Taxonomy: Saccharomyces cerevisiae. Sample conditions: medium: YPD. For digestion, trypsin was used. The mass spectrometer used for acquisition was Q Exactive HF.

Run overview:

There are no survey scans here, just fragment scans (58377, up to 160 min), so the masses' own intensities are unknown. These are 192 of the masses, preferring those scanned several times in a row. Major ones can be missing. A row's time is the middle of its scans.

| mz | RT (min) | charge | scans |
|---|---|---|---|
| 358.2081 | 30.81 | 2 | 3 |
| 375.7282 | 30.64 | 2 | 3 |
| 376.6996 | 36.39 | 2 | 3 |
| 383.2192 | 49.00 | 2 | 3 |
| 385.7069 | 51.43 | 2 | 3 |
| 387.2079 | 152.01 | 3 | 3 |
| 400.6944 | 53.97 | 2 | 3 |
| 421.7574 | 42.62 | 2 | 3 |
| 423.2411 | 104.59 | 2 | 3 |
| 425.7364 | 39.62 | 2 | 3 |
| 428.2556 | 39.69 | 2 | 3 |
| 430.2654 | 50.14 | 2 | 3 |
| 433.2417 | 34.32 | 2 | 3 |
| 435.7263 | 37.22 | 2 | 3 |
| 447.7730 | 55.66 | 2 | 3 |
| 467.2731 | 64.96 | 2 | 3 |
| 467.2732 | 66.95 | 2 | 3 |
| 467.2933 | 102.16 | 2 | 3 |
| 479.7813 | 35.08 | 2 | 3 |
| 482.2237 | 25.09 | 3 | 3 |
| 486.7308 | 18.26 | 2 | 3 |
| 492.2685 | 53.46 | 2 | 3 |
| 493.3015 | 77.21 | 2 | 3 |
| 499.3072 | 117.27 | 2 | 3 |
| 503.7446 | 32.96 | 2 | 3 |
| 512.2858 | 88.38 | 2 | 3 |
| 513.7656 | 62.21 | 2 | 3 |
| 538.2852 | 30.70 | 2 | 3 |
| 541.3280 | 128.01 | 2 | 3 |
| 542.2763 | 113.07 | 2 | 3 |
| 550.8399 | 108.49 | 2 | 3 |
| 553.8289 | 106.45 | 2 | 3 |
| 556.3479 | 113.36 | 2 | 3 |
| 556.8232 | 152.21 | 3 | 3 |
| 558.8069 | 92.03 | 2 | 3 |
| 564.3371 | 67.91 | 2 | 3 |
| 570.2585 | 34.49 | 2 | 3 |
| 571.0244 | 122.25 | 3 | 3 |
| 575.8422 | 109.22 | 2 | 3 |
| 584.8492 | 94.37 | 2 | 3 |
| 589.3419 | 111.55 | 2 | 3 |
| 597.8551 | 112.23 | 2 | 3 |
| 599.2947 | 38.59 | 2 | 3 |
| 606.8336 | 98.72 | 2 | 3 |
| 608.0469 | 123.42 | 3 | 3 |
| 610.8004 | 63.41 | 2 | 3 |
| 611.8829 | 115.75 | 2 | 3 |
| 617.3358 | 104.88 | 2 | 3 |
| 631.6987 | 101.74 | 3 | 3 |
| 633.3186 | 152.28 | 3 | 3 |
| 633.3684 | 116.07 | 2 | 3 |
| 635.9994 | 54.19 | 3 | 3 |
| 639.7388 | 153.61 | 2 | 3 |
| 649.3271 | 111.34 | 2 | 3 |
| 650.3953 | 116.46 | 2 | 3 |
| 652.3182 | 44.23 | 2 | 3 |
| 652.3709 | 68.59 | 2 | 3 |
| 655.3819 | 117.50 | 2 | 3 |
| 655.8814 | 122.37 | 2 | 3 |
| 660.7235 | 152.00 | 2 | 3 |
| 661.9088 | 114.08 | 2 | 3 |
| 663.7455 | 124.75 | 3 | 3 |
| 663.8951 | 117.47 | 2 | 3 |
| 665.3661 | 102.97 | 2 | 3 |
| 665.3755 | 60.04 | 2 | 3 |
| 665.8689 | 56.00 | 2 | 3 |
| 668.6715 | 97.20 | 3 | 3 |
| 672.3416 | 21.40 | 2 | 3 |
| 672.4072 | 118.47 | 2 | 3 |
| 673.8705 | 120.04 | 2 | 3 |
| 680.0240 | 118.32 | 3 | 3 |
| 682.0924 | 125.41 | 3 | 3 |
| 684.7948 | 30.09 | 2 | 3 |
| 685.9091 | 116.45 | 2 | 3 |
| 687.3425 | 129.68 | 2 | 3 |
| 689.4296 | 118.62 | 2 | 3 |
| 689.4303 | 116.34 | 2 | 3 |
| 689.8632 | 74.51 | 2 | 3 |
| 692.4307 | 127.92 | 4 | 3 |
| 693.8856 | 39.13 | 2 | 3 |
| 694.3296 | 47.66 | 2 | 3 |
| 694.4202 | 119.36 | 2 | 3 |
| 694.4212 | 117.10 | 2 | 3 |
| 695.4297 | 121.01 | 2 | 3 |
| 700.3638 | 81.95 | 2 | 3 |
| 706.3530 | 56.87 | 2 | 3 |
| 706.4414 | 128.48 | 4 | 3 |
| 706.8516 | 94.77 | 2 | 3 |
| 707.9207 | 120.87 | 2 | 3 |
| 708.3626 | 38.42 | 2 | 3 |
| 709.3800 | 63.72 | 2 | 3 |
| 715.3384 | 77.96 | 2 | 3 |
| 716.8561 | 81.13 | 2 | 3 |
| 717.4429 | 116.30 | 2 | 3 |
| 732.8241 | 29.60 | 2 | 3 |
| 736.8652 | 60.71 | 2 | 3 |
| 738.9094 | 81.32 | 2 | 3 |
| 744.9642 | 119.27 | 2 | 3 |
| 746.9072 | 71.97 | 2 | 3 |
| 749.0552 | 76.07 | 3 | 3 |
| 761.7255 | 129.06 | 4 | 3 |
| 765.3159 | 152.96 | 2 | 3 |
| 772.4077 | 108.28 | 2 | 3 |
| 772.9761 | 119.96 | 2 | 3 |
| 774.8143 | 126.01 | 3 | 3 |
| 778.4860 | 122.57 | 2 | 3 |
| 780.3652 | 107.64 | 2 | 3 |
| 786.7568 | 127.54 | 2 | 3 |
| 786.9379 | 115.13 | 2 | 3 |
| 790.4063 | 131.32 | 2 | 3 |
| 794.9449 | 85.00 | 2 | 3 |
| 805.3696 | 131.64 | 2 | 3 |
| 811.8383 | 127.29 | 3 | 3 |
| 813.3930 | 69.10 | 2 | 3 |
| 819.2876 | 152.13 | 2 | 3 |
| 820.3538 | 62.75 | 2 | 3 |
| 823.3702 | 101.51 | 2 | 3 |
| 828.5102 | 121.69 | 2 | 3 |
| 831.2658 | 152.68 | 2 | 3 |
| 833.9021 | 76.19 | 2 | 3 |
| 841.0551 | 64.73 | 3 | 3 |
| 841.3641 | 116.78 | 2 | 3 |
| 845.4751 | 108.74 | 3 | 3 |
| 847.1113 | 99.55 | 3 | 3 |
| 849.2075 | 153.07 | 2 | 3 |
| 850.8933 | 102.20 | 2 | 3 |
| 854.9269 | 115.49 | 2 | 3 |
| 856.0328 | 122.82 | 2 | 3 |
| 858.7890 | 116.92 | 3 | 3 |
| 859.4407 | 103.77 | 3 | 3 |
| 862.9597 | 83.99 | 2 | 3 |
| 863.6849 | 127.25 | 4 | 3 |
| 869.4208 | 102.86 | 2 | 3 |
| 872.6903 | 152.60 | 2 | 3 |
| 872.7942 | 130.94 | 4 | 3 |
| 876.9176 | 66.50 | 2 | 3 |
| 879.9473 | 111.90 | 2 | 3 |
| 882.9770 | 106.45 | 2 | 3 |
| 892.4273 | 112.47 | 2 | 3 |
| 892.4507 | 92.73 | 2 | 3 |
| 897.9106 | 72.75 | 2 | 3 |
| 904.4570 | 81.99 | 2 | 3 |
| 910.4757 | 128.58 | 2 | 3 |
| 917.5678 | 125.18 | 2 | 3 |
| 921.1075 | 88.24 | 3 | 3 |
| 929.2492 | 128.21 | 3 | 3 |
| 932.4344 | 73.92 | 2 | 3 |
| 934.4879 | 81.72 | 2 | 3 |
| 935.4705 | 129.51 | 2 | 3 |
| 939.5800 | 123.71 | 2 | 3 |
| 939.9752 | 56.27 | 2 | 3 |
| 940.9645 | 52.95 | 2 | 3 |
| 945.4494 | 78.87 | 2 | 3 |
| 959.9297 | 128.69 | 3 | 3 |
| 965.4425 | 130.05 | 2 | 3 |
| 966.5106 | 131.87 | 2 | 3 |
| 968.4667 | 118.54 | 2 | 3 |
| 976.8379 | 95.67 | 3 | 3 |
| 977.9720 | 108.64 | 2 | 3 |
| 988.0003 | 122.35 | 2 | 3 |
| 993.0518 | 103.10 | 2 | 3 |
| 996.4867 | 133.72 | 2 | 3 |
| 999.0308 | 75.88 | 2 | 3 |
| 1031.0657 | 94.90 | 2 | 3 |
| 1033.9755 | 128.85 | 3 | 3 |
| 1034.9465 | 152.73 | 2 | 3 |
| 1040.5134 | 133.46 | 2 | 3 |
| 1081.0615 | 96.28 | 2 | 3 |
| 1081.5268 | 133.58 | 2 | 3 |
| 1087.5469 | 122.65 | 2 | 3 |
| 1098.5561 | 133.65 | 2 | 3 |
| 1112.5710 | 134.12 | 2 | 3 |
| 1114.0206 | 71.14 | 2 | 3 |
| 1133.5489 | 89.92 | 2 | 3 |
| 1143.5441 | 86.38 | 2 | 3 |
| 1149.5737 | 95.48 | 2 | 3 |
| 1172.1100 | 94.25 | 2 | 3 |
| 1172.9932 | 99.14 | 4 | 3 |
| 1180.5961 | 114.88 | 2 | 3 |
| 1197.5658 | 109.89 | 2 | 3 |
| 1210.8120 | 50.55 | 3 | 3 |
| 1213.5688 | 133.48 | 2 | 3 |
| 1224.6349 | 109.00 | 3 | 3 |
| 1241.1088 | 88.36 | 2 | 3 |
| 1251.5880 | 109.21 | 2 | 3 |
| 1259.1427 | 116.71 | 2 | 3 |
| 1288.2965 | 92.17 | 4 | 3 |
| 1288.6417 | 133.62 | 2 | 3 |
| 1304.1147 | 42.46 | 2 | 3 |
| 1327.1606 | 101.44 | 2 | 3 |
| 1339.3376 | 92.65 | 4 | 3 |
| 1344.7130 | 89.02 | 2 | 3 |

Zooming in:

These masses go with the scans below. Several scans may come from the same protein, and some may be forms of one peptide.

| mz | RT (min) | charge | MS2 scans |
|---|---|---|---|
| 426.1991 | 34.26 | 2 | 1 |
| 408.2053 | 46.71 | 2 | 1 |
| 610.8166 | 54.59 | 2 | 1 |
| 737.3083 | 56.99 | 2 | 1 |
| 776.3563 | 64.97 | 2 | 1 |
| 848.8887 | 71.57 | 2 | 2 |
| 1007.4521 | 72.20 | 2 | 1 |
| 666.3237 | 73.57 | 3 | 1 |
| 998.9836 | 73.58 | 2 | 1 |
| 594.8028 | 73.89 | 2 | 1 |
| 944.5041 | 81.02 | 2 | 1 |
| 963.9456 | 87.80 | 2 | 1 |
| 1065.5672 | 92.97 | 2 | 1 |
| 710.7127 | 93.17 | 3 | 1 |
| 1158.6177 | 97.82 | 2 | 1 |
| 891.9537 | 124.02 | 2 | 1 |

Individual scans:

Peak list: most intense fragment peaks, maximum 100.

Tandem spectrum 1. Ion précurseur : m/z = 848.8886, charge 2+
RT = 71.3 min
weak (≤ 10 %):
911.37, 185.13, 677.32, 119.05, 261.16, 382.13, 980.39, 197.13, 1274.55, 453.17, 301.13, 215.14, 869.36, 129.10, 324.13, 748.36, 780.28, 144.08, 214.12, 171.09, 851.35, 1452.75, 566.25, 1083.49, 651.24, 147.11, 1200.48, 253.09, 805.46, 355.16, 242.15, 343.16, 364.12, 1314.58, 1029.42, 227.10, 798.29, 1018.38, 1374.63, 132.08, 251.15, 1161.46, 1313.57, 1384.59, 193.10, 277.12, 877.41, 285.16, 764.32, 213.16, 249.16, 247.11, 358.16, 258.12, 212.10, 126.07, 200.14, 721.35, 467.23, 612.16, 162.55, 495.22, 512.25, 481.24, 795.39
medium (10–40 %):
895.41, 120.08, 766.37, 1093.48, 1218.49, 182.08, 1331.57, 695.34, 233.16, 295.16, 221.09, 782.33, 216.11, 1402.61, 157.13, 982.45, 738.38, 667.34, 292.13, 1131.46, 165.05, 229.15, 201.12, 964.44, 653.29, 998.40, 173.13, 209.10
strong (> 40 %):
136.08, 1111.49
Best hit: ISLEDHAESEYGAIY (prob. 0.99)
Annotation:
ion	m/z
y1	182.08
y2	295.16
b2	201.12
b6	695.34
b7	766.37
b8	895.41
b9	982.45
b10	1111.49
b11	1274.55
b12	1331.57
b13	1402.61
b6-H2O	677.32
b7-H2O	748.36
b8-H2O	877.41
b9-H2O	964.44
b10-H2O	1093.48
b12-H2O	1313.57
b13-H2O	1384.59
a2	173.13
a6	667.34
a7	738.38
a10	1083.49
internal-AI-CO	157.13
internal-AI	185.13
internal-YG-CO	193.10
internal-HA	209.10
internal-YG	221.09
internal-GAI	242.15
internal-DH	253.09
internal-YGA	292.13
internal-DHA	324.13
internal-LED	358.16
internal-EDH-H2O	364.12
internal-EDH	382.13
internal-EDHA	453.17
internal-LEDH	495.22
immonium Y	136.08
b12-H2O isotope	1314.58

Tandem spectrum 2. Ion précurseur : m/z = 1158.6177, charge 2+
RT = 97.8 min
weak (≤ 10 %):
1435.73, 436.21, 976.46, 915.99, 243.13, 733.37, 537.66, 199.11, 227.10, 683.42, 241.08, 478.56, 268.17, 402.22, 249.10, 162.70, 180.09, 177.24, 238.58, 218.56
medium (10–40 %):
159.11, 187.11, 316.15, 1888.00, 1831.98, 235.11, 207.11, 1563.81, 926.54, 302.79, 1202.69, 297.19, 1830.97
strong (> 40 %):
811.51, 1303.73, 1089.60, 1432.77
Best hit: SVELGPGLMETIYDGIQRPLK (prob. 0.99)
Annotation:
ion	m/z
y7	811.51
y8	926.54
y9	1089.60
y10	1202.69
y11	1303.73
y12	1432.77
y13	1563.81
y16	1830.97
y16++	915.99
y17	1888.00
b2	187.11
b3	316.15
a2	159.11
internal-EL	243.13
internal-LGP	268.17

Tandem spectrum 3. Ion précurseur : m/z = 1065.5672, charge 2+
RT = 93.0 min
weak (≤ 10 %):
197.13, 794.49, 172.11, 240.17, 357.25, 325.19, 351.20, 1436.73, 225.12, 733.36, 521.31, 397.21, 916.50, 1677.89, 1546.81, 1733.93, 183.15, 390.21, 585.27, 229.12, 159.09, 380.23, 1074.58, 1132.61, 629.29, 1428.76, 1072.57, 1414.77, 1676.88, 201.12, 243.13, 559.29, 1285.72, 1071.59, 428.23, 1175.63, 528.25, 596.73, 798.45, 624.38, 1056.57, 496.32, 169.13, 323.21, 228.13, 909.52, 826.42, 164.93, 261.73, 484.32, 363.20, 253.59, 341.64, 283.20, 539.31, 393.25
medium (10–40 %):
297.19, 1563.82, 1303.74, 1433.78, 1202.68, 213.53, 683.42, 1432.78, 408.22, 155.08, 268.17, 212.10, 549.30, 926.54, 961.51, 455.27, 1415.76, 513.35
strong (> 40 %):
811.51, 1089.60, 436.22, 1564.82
Compared with scan 2, the neutral mass is about 186.10 Da lighter. The peaks in common include that scan's y7, y8, y9, y10, y11, y12 and y13.
Best hit: ELGPGLMETIYDGIQRPLK (prob. 0.99)
Annotation:
ion	m/z
y3	357.25
y4	513.35
y7	811.51
y8	926.54
y9	1089.60
y10	1202.68
y11	1303.74
y12	1432.78
y13	1563.82
y15	1733.93
b2	243.13
b4	397.21
y4-NH3	496.32
y5-NH3	624.38
y7-NH3	794.49
y8-NH3	909.52
y9-H2O	1071.59
y9-NH3	1072.57
y11-H2O	1285.72
y12-H2O	1414.77
y12-NH3	1415.76
y13-NH3	1546.81
b2-H2O	225.12
b5-H2O	436.22
b6-H2O	549.30
parent-H2O++	1056.57
internal-GP	155.08
internal-GPG	212.10
internal-LGP	268.17
internal-LGPG	325.19
internal-GIQR	455.27
internal-PGLME	528.25
internal-PGLMET	629.29
y12 isotope	1433.78
y13 isotope	1564.82

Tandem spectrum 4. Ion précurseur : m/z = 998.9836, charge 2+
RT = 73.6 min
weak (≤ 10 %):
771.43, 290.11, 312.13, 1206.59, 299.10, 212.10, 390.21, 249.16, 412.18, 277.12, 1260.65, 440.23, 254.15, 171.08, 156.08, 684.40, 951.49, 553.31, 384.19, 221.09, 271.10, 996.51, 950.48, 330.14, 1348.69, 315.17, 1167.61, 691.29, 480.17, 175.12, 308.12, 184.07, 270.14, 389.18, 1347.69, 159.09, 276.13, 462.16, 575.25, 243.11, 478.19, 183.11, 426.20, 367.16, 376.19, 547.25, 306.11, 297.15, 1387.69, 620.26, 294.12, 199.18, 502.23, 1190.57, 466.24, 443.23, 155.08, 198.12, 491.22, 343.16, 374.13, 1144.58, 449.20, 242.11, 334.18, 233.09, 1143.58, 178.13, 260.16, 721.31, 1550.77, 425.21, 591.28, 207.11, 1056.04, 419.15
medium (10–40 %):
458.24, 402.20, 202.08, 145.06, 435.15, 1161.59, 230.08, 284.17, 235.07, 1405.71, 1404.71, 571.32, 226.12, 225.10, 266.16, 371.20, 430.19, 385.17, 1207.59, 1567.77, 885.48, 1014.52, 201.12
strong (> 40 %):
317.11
Best hit: SGGDIYGSVFENSLISSHK (prob. 0.99)
Annotation:
ion	m/z
y2	284.17
y3	371.20
y4	458.24
y5	571.32
y6	684.40
y7	771.43
y8	885.48
y9	1014.52
y10	1161.59
y11	1260.65
y12	1347.69
y13	1404.71
y14	1567.77
b2	145.06
b3	202.08
b4	317.11
b5	430.19
y2-H2O	266.16
y4-H2O	440.23
y5-H2O	553.31
y9-H2O	996.51
y10-H2O	1143.58
y13-NH3	1387.69
b3-H2O	184.07
b4-H2O	299.10
b5-H2O	412.18
b6-H2O	575.25
a5	402.20
internal-SL-H2O	183.11
internal-SL	201.12
internal-YG	221.09
internal-SH	225.10
internal-GGD	230.08
internal-FE	277.12
internal-YGS-H2O	290.11
internal-SSH-H2O	294.12
internal-NSL-H2O	297.15
internal-YGS	308.12
internal-SSH	312.13
internal-NSL	315.17
internal-IYG	334.18
internal-GGDI	343.16
internal-VFE	376.19
internal-ISSH	425.21
internal-GDIY	449.20
internal-FENS	478.19
y12 isotope	1348.69
y13 isotope	1405.71

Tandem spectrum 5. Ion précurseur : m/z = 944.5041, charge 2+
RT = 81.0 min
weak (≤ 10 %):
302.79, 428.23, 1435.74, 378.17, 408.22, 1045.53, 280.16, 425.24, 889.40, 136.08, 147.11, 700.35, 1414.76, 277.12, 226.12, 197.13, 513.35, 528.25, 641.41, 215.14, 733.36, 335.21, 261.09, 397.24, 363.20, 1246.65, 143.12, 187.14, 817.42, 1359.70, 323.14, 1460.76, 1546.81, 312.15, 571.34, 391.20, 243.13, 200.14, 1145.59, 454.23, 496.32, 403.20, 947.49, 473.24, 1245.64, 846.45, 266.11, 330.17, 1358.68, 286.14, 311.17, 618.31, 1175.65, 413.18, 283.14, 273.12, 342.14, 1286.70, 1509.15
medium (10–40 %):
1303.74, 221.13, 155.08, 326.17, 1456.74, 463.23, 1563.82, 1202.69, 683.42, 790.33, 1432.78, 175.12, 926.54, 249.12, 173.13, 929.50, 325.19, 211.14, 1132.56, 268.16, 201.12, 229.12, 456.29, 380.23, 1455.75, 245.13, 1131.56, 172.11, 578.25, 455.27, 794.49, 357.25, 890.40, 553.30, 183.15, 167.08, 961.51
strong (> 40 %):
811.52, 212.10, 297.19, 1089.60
Against scan 3, the neutral mass is about 242.13 Da lighter. Recurring here: that scan's y4, y7, y8, y9, y10, y11, y12 and y13. Shifted by that mass: that scan's b4 to 155.08 (b2 here).
Best hit: GPGLMETIYDGIQRPLK (prob. 0.99)
Annotation:
ion	m/z
y1	147.11
y3	357.25
y4	513.35
y5	641.41
y7	811.52
y8	926.54
y9	1089.60
y10	1202.69
y11	1303.74
y12	1432.78
y13	1563.82
b2	155.08
b3	212.10
b4	325.19
y4-NH3	496.32
y7-NH3	794.49
y11-NH3	1286.70
y12-H2O	1414.76
a4	297.19
internal-PGL	268.16
internal-DGI	286.14
internal-GIQR	455.27
internal-PGLME	528.25
immonium Y	136.08

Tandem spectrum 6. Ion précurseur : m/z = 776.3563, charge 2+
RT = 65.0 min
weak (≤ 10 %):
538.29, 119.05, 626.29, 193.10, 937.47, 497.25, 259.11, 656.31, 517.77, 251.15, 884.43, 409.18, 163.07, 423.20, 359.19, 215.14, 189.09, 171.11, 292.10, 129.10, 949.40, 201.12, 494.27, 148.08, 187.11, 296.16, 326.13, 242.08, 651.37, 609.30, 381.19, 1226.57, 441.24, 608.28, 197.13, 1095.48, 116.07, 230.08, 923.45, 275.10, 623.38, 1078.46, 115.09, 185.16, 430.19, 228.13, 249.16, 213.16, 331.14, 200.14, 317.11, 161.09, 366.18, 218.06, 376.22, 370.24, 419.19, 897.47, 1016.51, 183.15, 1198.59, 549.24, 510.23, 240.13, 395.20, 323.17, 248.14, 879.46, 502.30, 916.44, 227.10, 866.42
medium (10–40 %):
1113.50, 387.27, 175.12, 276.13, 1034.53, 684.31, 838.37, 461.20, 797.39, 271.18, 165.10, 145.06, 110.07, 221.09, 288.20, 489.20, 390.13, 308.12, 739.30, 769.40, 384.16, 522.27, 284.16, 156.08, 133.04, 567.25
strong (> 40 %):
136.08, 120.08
Best hit: FQVGDHISGGDIYGS (prob. 0.99)
Annotation:
ion	m/z
y2	163.07
y3	326.13
b2	276.13
b6	684.31
b7	797.39
b8	884.43
b11	1113.50
b12	1226.57
y2-H2O	145.06
y3-H2O	308.12
b2-NH3	259.11
b8-H2O	866.42
b11-H2O	1095.48
a2	248.14
a6	656.31
a7	769.40
a12	1198.59
internal-GGD	230.08
internal-SGGD	317.11
internal-DHI	366.18
internal-HISG	395.20
internal-VGDH	409.18
internal-GDHI	423.20
immonium H	110.07
immonium F	120.08
immonium Y	136.08

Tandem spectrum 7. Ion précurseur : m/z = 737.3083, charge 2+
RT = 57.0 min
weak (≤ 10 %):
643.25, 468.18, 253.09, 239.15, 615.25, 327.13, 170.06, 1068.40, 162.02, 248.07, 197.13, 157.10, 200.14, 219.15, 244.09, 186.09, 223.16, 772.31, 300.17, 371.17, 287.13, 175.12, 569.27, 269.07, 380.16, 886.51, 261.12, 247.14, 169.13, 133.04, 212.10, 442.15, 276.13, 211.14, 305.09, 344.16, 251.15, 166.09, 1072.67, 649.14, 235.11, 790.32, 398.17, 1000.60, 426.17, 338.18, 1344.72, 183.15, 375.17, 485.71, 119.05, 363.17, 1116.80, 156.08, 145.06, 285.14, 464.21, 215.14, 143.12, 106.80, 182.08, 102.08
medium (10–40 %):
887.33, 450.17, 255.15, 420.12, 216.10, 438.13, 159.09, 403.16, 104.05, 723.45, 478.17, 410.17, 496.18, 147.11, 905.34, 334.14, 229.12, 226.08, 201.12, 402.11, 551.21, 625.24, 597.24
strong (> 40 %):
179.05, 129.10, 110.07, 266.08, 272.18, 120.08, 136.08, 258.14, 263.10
Best hit: ENDHFFDYMQK (prob. 0.99)
Annotation:
ion	m/z
y1	147.11
y4	569.27
b2	244.09
b4	496.18
b5	643.25
b6	790.32
b7	905.34
b8	1068.40
y1-H2O	129.10
y2-NH3	258.14
y5-NH3++	334.14
b2-H2O	226.08
b4-H2O	478.17
b5-H2O	625.24
b6-H2O	772.31
b7-H2O	887.33
a2	216.10
a4	468.18
a5	615.25
internal-FFD	410.17
internal-FDY	426.17
immonium M	104.05
immonium H	110.07
immonium F	120.08
immonium Y	136.08

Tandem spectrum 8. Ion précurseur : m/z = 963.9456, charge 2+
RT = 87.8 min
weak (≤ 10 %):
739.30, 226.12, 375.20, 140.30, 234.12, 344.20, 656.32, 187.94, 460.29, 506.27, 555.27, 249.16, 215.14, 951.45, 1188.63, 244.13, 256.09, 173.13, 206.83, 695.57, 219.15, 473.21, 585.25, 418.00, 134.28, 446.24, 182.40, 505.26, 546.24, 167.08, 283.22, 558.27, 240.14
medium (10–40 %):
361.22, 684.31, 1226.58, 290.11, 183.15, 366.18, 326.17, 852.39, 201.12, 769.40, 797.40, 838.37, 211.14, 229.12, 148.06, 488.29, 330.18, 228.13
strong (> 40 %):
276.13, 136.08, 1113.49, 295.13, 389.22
Compared with scan 6, the neutral mass is about 375.18 Da heavier. Shared peaks include scan 6's b2, b6, b7, b11 and b12.
Best hit: FQVGDHISGGDIYGSVFE (prob. 0.90)
Annotation:
ion	m/z
y1	148.06
y2	295.13
b2	276.13
b3	375.20
b6	684.31
b7	797.40
b11	1113.49
b12	1226.58
a6	656.32
a7	769.40
internal-IS-CO	173.13
internal-IS	201.12
internal-GSV-H2O	226.12
internal-QV	228.13
internal-DI	229.12
internal-GSV	244.13
internal-DHI	366.18
immonium Y	136.08

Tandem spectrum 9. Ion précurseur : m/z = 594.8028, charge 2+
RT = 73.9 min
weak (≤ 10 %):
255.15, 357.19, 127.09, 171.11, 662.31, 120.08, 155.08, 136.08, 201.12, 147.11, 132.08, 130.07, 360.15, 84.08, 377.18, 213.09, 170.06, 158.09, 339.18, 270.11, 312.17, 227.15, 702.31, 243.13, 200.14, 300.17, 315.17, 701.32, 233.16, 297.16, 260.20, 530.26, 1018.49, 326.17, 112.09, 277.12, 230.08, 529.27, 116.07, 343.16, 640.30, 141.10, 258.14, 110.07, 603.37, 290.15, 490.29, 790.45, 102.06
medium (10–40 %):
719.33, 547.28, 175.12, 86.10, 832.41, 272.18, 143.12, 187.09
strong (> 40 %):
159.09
Best hit: GLWIGDGLSDR (prob. 0.99)
Annotation:
ion	m/z
y1	175.12
y2	290.15
y3	377.18
y5	547.28
y6	662.31
y7	719.33
y8	832.41
y9	1018.49
b2	171.11
b3	357.19
y1-NH3	158.09
y3-NH3	360.15
y5-H2O	529.27
y5-NH3	530.26
y7-H2O	701.32
y7-NH3	702.31
b3-H2O	339.18
a2	143.12
internal-LS	201.12
internal-GDG	230.08
internal-GLS	258.14
internal-LW-CO	272.18
internal-LW	300.17
internal-IGDG	343.16
immonium L/I	86.10
immonium R-NH3	112.09
immonium W	159.09

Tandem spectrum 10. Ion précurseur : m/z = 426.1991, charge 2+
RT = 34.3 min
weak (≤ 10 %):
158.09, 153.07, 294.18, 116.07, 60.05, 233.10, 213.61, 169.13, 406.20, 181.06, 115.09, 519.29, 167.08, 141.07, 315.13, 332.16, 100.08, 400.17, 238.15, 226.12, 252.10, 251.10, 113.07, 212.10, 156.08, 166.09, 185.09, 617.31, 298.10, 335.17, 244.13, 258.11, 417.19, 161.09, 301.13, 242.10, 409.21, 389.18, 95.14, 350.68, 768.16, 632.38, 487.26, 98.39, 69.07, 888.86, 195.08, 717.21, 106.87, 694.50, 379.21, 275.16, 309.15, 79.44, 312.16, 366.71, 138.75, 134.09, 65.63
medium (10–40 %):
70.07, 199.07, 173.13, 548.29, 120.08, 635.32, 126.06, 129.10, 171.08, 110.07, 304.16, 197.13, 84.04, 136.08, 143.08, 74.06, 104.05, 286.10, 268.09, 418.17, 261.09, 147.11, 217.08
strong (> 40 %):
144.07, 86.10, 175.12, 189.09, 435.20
Best hit: DTSLMER (prob. 0.99)
Annotation:
ion	m/z
y1	175.12
y2	304.16
y3	435.20
y4	548.29
y5	635.32
b2	217.08
y1-NH3	158.09
y3-H2O	417.19
y3-NH3	418.17
y5-H2O	617.31
y5-H2O++	309.15
b2-H2O	199.07
b3-H2O	286.10
a2	189.09
internal-ME-CO	233.10
internal-ME	261.09
internal-SLM	332.16
immonium S	60.05
immonium T	74.06
immonium E-H2O	84.04
immonium L/I	86.10
immonium M	104.05

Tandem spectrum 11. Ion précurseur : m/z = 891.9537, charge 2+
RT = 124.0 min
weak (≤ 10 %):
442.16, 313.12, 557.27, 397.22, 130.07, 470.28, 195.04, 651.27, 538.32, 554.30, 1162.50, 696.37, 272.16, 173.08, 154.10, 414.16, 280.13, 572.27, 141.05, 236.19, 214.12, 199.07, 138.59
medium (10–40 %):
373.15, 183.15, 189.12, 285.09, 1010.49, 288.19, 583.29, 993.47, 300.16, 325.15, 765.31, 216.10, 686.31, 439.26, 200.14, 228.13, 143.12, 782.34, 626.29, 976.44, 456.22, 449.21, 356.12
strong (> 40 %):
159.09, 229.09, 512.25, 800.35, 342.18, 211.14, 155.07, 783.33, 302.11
Best hit: NNLNTENPLWDAIVGL (prob. 0.99)
Annotation:
ion	m/z
y2	189.12
y3	288.19
b2	229.09
b3	342.18
b4	456.22
b5	557.27
b6	686.31
b7	800.35
b9	1010.49
b3-NH3	325.15
b7-H2O	782.34
b7-NH3	783.33
b9-NH3	993.47
internal-PL-CO	183.15
internal-NL-CO	200.14
internal-PL	211.14
internal-NT	216.10
internal-NL	228.13
internal-DAI	300.16
internal-WD	302.11
internal-WDA	373.15
internal-PLW	397.22
internal-PLWD	512.25
internal-PLWDA	583.29
internal-PLWDAI	696.37
immonium W	159.09

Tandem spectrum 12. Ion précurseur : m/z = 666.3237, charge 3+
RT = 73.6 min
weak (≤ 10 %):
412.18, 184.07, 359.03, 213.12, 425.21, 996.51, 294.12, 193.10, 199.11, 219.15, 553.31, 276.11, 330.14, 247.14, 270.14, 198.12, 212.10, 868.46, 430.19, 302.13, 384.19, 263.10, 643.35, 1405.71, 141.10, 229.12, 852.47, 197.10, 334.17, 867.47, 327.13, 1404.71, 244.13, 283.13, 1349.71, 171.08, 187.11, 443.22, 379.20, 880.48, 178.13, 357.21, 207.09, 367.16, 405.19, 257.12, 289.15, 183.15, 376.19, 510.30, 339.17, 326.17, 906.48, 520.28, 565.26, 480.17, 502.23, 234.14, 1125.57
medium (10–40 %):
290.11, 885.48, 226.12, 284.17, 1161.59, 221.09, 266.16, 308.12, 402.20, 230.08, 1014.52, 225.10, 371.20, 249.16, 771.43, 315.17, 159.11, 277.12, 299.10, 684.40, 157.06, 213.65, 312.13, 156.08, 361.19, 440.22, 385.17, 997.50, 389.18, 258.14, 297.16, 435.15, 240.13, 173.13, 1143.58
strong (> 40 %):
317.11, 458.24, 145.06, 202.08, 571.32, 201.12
Same neutral mass as scan 4, at another charge and at about the same time. The peaks in common include scan 4's y4, y5, y6, y7, y8, y9, y10 and y13.
Best hit: SGGDIYGSVFENSLISSHK (prob. 0.99)
Annotation:
ion	m/z
y2	284.17
y3	371.20
y4	458.24
y5	571.32
y6	684.40
y7	771.43
y8	885.48
y9	1014.52
y10	1161.59
y13	1404.71
b2	145.06
b3	202.08
b4	317.11
b5	430.19
y2-H2O	266.16
y4-H2O	440.22
y5-H2O	553.31
y8-H2O	867.47
y8-NH3	868.46
y9-H2O	996.51
y9-NH3	997.50
y10-H2O	1143.58
b3-H2O	184.07
b4-H2O	299.10
b5-H2O	412.18
a5	402.20
internal-SV-CO	159.11
internal-SL-CO	173.13
internal-SV	187.11
internal-YG-CO	193.10
internal-SH-CO	197.10
internal-SL	201.12
internal-SH-H2O	207.09
internal-VF-CO	219.15
internal-YG	221.09
internal-SH	225.10
internal-GSV-H2O	226.12
internal-DI	229.12
internal-GGD	230.08
internal-GSV	244.13
internal-VF	247.14
internal-FE	277.12
internal-YGS-H2O	290.11
internal-SSH-H2O	294.12
internal-NSL-H2O	297.16
internal-YGS	308.12
internal-SSH	312.13
internal-NSL	315.17
internal-IYG	334.17
internal-VFE	376.19
internal-ISSH	425.21
y13 isotope	1405.71

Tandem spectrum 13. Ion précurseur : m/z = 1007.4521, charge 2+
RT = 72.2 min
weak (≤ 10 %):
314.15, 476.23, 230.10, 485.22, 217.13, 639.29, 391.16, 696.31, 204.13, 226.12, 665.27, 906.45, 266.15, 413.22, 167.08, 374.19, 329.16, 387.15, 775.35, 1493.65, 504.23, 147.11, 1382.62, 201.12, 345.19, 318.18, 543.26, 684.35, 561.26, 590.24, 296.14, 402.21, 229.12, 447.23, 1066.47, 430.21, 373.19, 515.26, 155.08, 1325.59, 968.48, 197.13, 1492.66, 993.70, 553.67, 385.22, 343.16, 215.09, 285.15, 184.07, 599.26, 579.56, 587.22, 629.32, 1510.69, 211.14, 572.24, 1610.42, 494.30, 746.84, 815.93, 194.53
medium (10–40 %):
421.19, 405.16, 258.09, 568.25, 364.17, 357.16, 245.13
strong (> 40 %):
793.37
Best hit: FPC(cam)VQGGTTC(cam)IPGAFGC(cam)GK (prob. 0.99)
Annotation:
ion	m/z
y1	147.11
y2	204.13
y3	364.17
y4	421.19
y5	568.25
y6	639.29
y7	696.31
y8	793.37
y9	906.45
y10	1066.47
y13	1325.59
y14	1382.62
y15	1510.69
b2	245.13
b3	405.16
b4	504.23
y15-H2O	1492.66
y15-NH3	1493.65
y15-H2O++	746.84
b3-H2O	387.15
a2	217.13
a4	476.23
internal-PG	155.08
internal-IP	211.14
internal-PGA	226.12
internal-PC(cam)-CO	230.10
internal-PC(cam)	258.09
internal-VQG	285.15
internal-PC(cam)V	357.16
internal-PGAF	373.19
internal-PGAFG	430.21
internal-PC(cam)VQ	485.22
internal-PGAFGC(cam)	590.24
internal-PC(cam)VQGG	599.26

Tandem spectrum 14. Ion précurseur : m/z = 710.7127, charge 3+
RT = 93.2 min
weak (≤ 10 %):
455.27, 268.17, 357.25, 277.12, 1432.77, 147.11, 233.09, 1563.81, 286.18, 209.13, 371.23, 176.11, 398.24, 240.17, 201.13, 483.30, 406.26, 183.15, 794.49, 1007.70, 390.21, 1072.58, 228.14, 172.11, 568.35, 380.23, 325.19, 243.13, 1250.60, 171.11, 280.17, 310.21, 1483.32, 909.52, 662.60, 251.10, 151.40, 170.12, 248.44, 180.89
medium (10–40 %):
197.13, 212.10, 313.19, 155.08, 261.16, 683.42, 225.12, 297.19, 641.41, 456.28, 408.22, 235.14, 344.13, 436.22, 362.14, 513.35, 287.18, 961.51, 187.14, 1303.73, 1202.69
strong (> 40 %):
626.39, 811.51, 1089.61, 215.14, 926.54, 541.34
Same neutral mass as scan 3, in a different charge state and at about the same time. Recurring here: that scan's y4, y7, y8, y9, y10, y11, y12 and y13.
Best hit: ELGPGLMETIYDGIQRPLK (prob. 0.99)
Annotation:
ion	m/z
y1	147.11
y3	357.25
y4	513.35
y5	641.41
y7	811.51
y7++	406.26
y8	926.54
y9	1089.61
y10	1202.69
y11	1303.73
y12	1432.77
y13	1563.81
b2	243.13
y8-NH3	909.52
y9-NH3	1072.58
b2-H2O	225.12
b5-H2O	436.22
a2	215.14
internal-GP	155.08
internal-LG	171.11
internal-GPG	212.10
internal-LGP	268.17
internal-LGPG	325.19
internal-MET-H2O	344.13
internal-MET	362.14
internal-GIQR	455.27

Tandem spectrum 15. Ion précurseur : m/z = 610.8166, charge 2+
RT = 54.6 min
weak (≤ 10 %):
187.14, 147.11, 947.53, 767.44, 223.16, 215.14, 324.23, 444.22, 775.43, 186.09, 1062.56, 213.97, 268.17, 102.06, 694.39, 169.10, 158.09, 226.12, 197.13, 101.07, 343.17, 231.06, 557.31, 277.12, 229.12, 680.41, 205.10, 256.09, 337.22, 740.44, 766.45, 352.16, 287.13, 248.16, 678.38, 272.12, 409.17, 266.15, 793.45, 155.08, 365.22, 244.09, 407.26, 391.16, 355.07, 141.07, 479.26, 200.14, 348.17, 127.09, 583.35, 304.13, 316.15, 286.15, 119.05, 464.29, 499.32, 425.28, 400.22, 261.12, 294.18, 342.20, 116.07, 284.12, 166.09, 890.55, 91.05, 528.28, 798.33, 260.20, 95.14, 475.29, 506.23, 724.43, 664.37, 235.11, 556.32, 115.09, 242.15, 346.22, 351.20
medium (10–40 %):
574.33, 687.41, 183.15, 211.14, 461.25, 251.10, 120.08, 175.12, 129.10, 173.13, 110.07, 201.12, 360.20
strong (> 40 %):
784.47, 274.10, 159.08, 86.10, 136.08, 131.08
Best hit: SADYPLLTGQR (prob. 0.99)
Annotation:
ion	m/z
y1	175.12
y3	360.20
y4	461.25
y5	574.33
y6	687.41
y7	784.47
y8	947.53
y9	1062.56
b2	159.08
b3	274.10
y1-NH3	158.09
y2-NH3	286.15
y3-NH3	343.17
y4-NH3	444.22
y5-H2O	556.32
y5-NH3	557.31
y7-H2O	766.45
y7-NH3	767.44
b2-H2O	141.07
b3-H2O	256.09
a2	131.08
internal-PL-CO	183.15
internal-GQ	186.09
internal-LT-CO	187.14
internal-LT-H2O	197.13
internal-PL	211.14
internal-LT	215.14
internal-YP	261.12
internal-TGQ	287.13
internal-PLL	324.23
internal-LTGQ	400.22
internal-PLLT	425.28
immonium L/I	86.10
immonium Q	101.07
immonium Y	136.08

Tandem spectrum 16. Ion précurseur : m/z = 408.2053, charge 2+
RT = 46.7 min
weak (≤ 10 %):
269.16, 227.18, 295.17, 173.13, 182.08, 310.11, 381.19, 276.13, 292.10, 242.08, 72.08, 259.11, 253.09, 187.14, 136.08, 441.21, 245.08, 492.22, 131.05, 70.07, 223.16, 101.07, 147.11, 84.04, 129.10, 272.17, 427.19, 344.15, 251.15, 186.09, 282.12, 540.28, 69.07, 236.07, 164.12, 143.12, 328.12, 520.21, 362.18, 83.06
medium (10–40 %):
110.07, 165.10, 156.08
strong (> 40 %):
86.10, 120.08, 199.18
Best hit: unidentified

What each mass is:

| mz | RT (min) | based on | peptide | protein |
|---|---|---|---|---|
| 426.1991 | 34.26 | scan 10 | DTSLMER | VMA1 |
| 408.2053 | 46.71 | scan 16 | no label | - |
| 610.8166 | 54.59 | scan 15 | SADYPLLTGQR | VMA1 |
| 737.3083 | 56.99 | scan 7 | ENDHFFDYMQK | VMA1 |
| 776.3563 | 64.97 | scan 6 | FQVGDHISGGDIYGS | VMA1 |
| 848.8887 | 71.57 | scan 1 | ISLEDHAESEYGAIY | VMA1 |
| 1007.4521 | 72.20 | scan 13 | FPC(cam)VQGGTTC(cam)IPGAFGC(cam)GK | VMA1 |
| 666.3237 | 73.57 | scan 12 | SGGDIYGSVFENSLISSHK | VMA1 |
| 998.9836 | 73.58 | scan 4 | SGGDIYGSVFENSLISSHK | VMA1 |
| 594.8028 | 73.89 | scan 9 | GLWIGDGLSDR | VMA1 |
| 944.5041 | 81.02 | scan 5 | GPGLMETIYDGIQRPLK | VMA1 |
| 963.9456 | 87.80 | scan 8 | FQVGDHISGGDIYGSVFE | VMA1 |
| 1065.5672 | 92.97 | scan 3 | ELGPGLMETIYDGIQRPLK | VMA1 |
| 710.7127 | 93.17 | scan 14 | ELGPGLMETIYDGIQRPLK | VMA1 |
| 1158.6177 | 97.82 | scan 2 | SVELGPGLMETIYDGIQRPLK | VMA1 |
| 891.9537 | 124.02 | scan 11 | NNLNTENPLWDAIVGL | VMA1 |

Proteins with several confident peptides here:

- Scans 1, 2, 3, 4, 5, 6, 7, 8, 9, 10, 11, 12, 13, 14 and 15: 13 peptides of V-type proton ATPase catalytic subunit A (VMA1, P17255). These scans cover residues 15-29, 94-114, 147-172, 229-239, 245-263, 468-478, 496-506, 515-521 and 561-576 of its 1071 residues.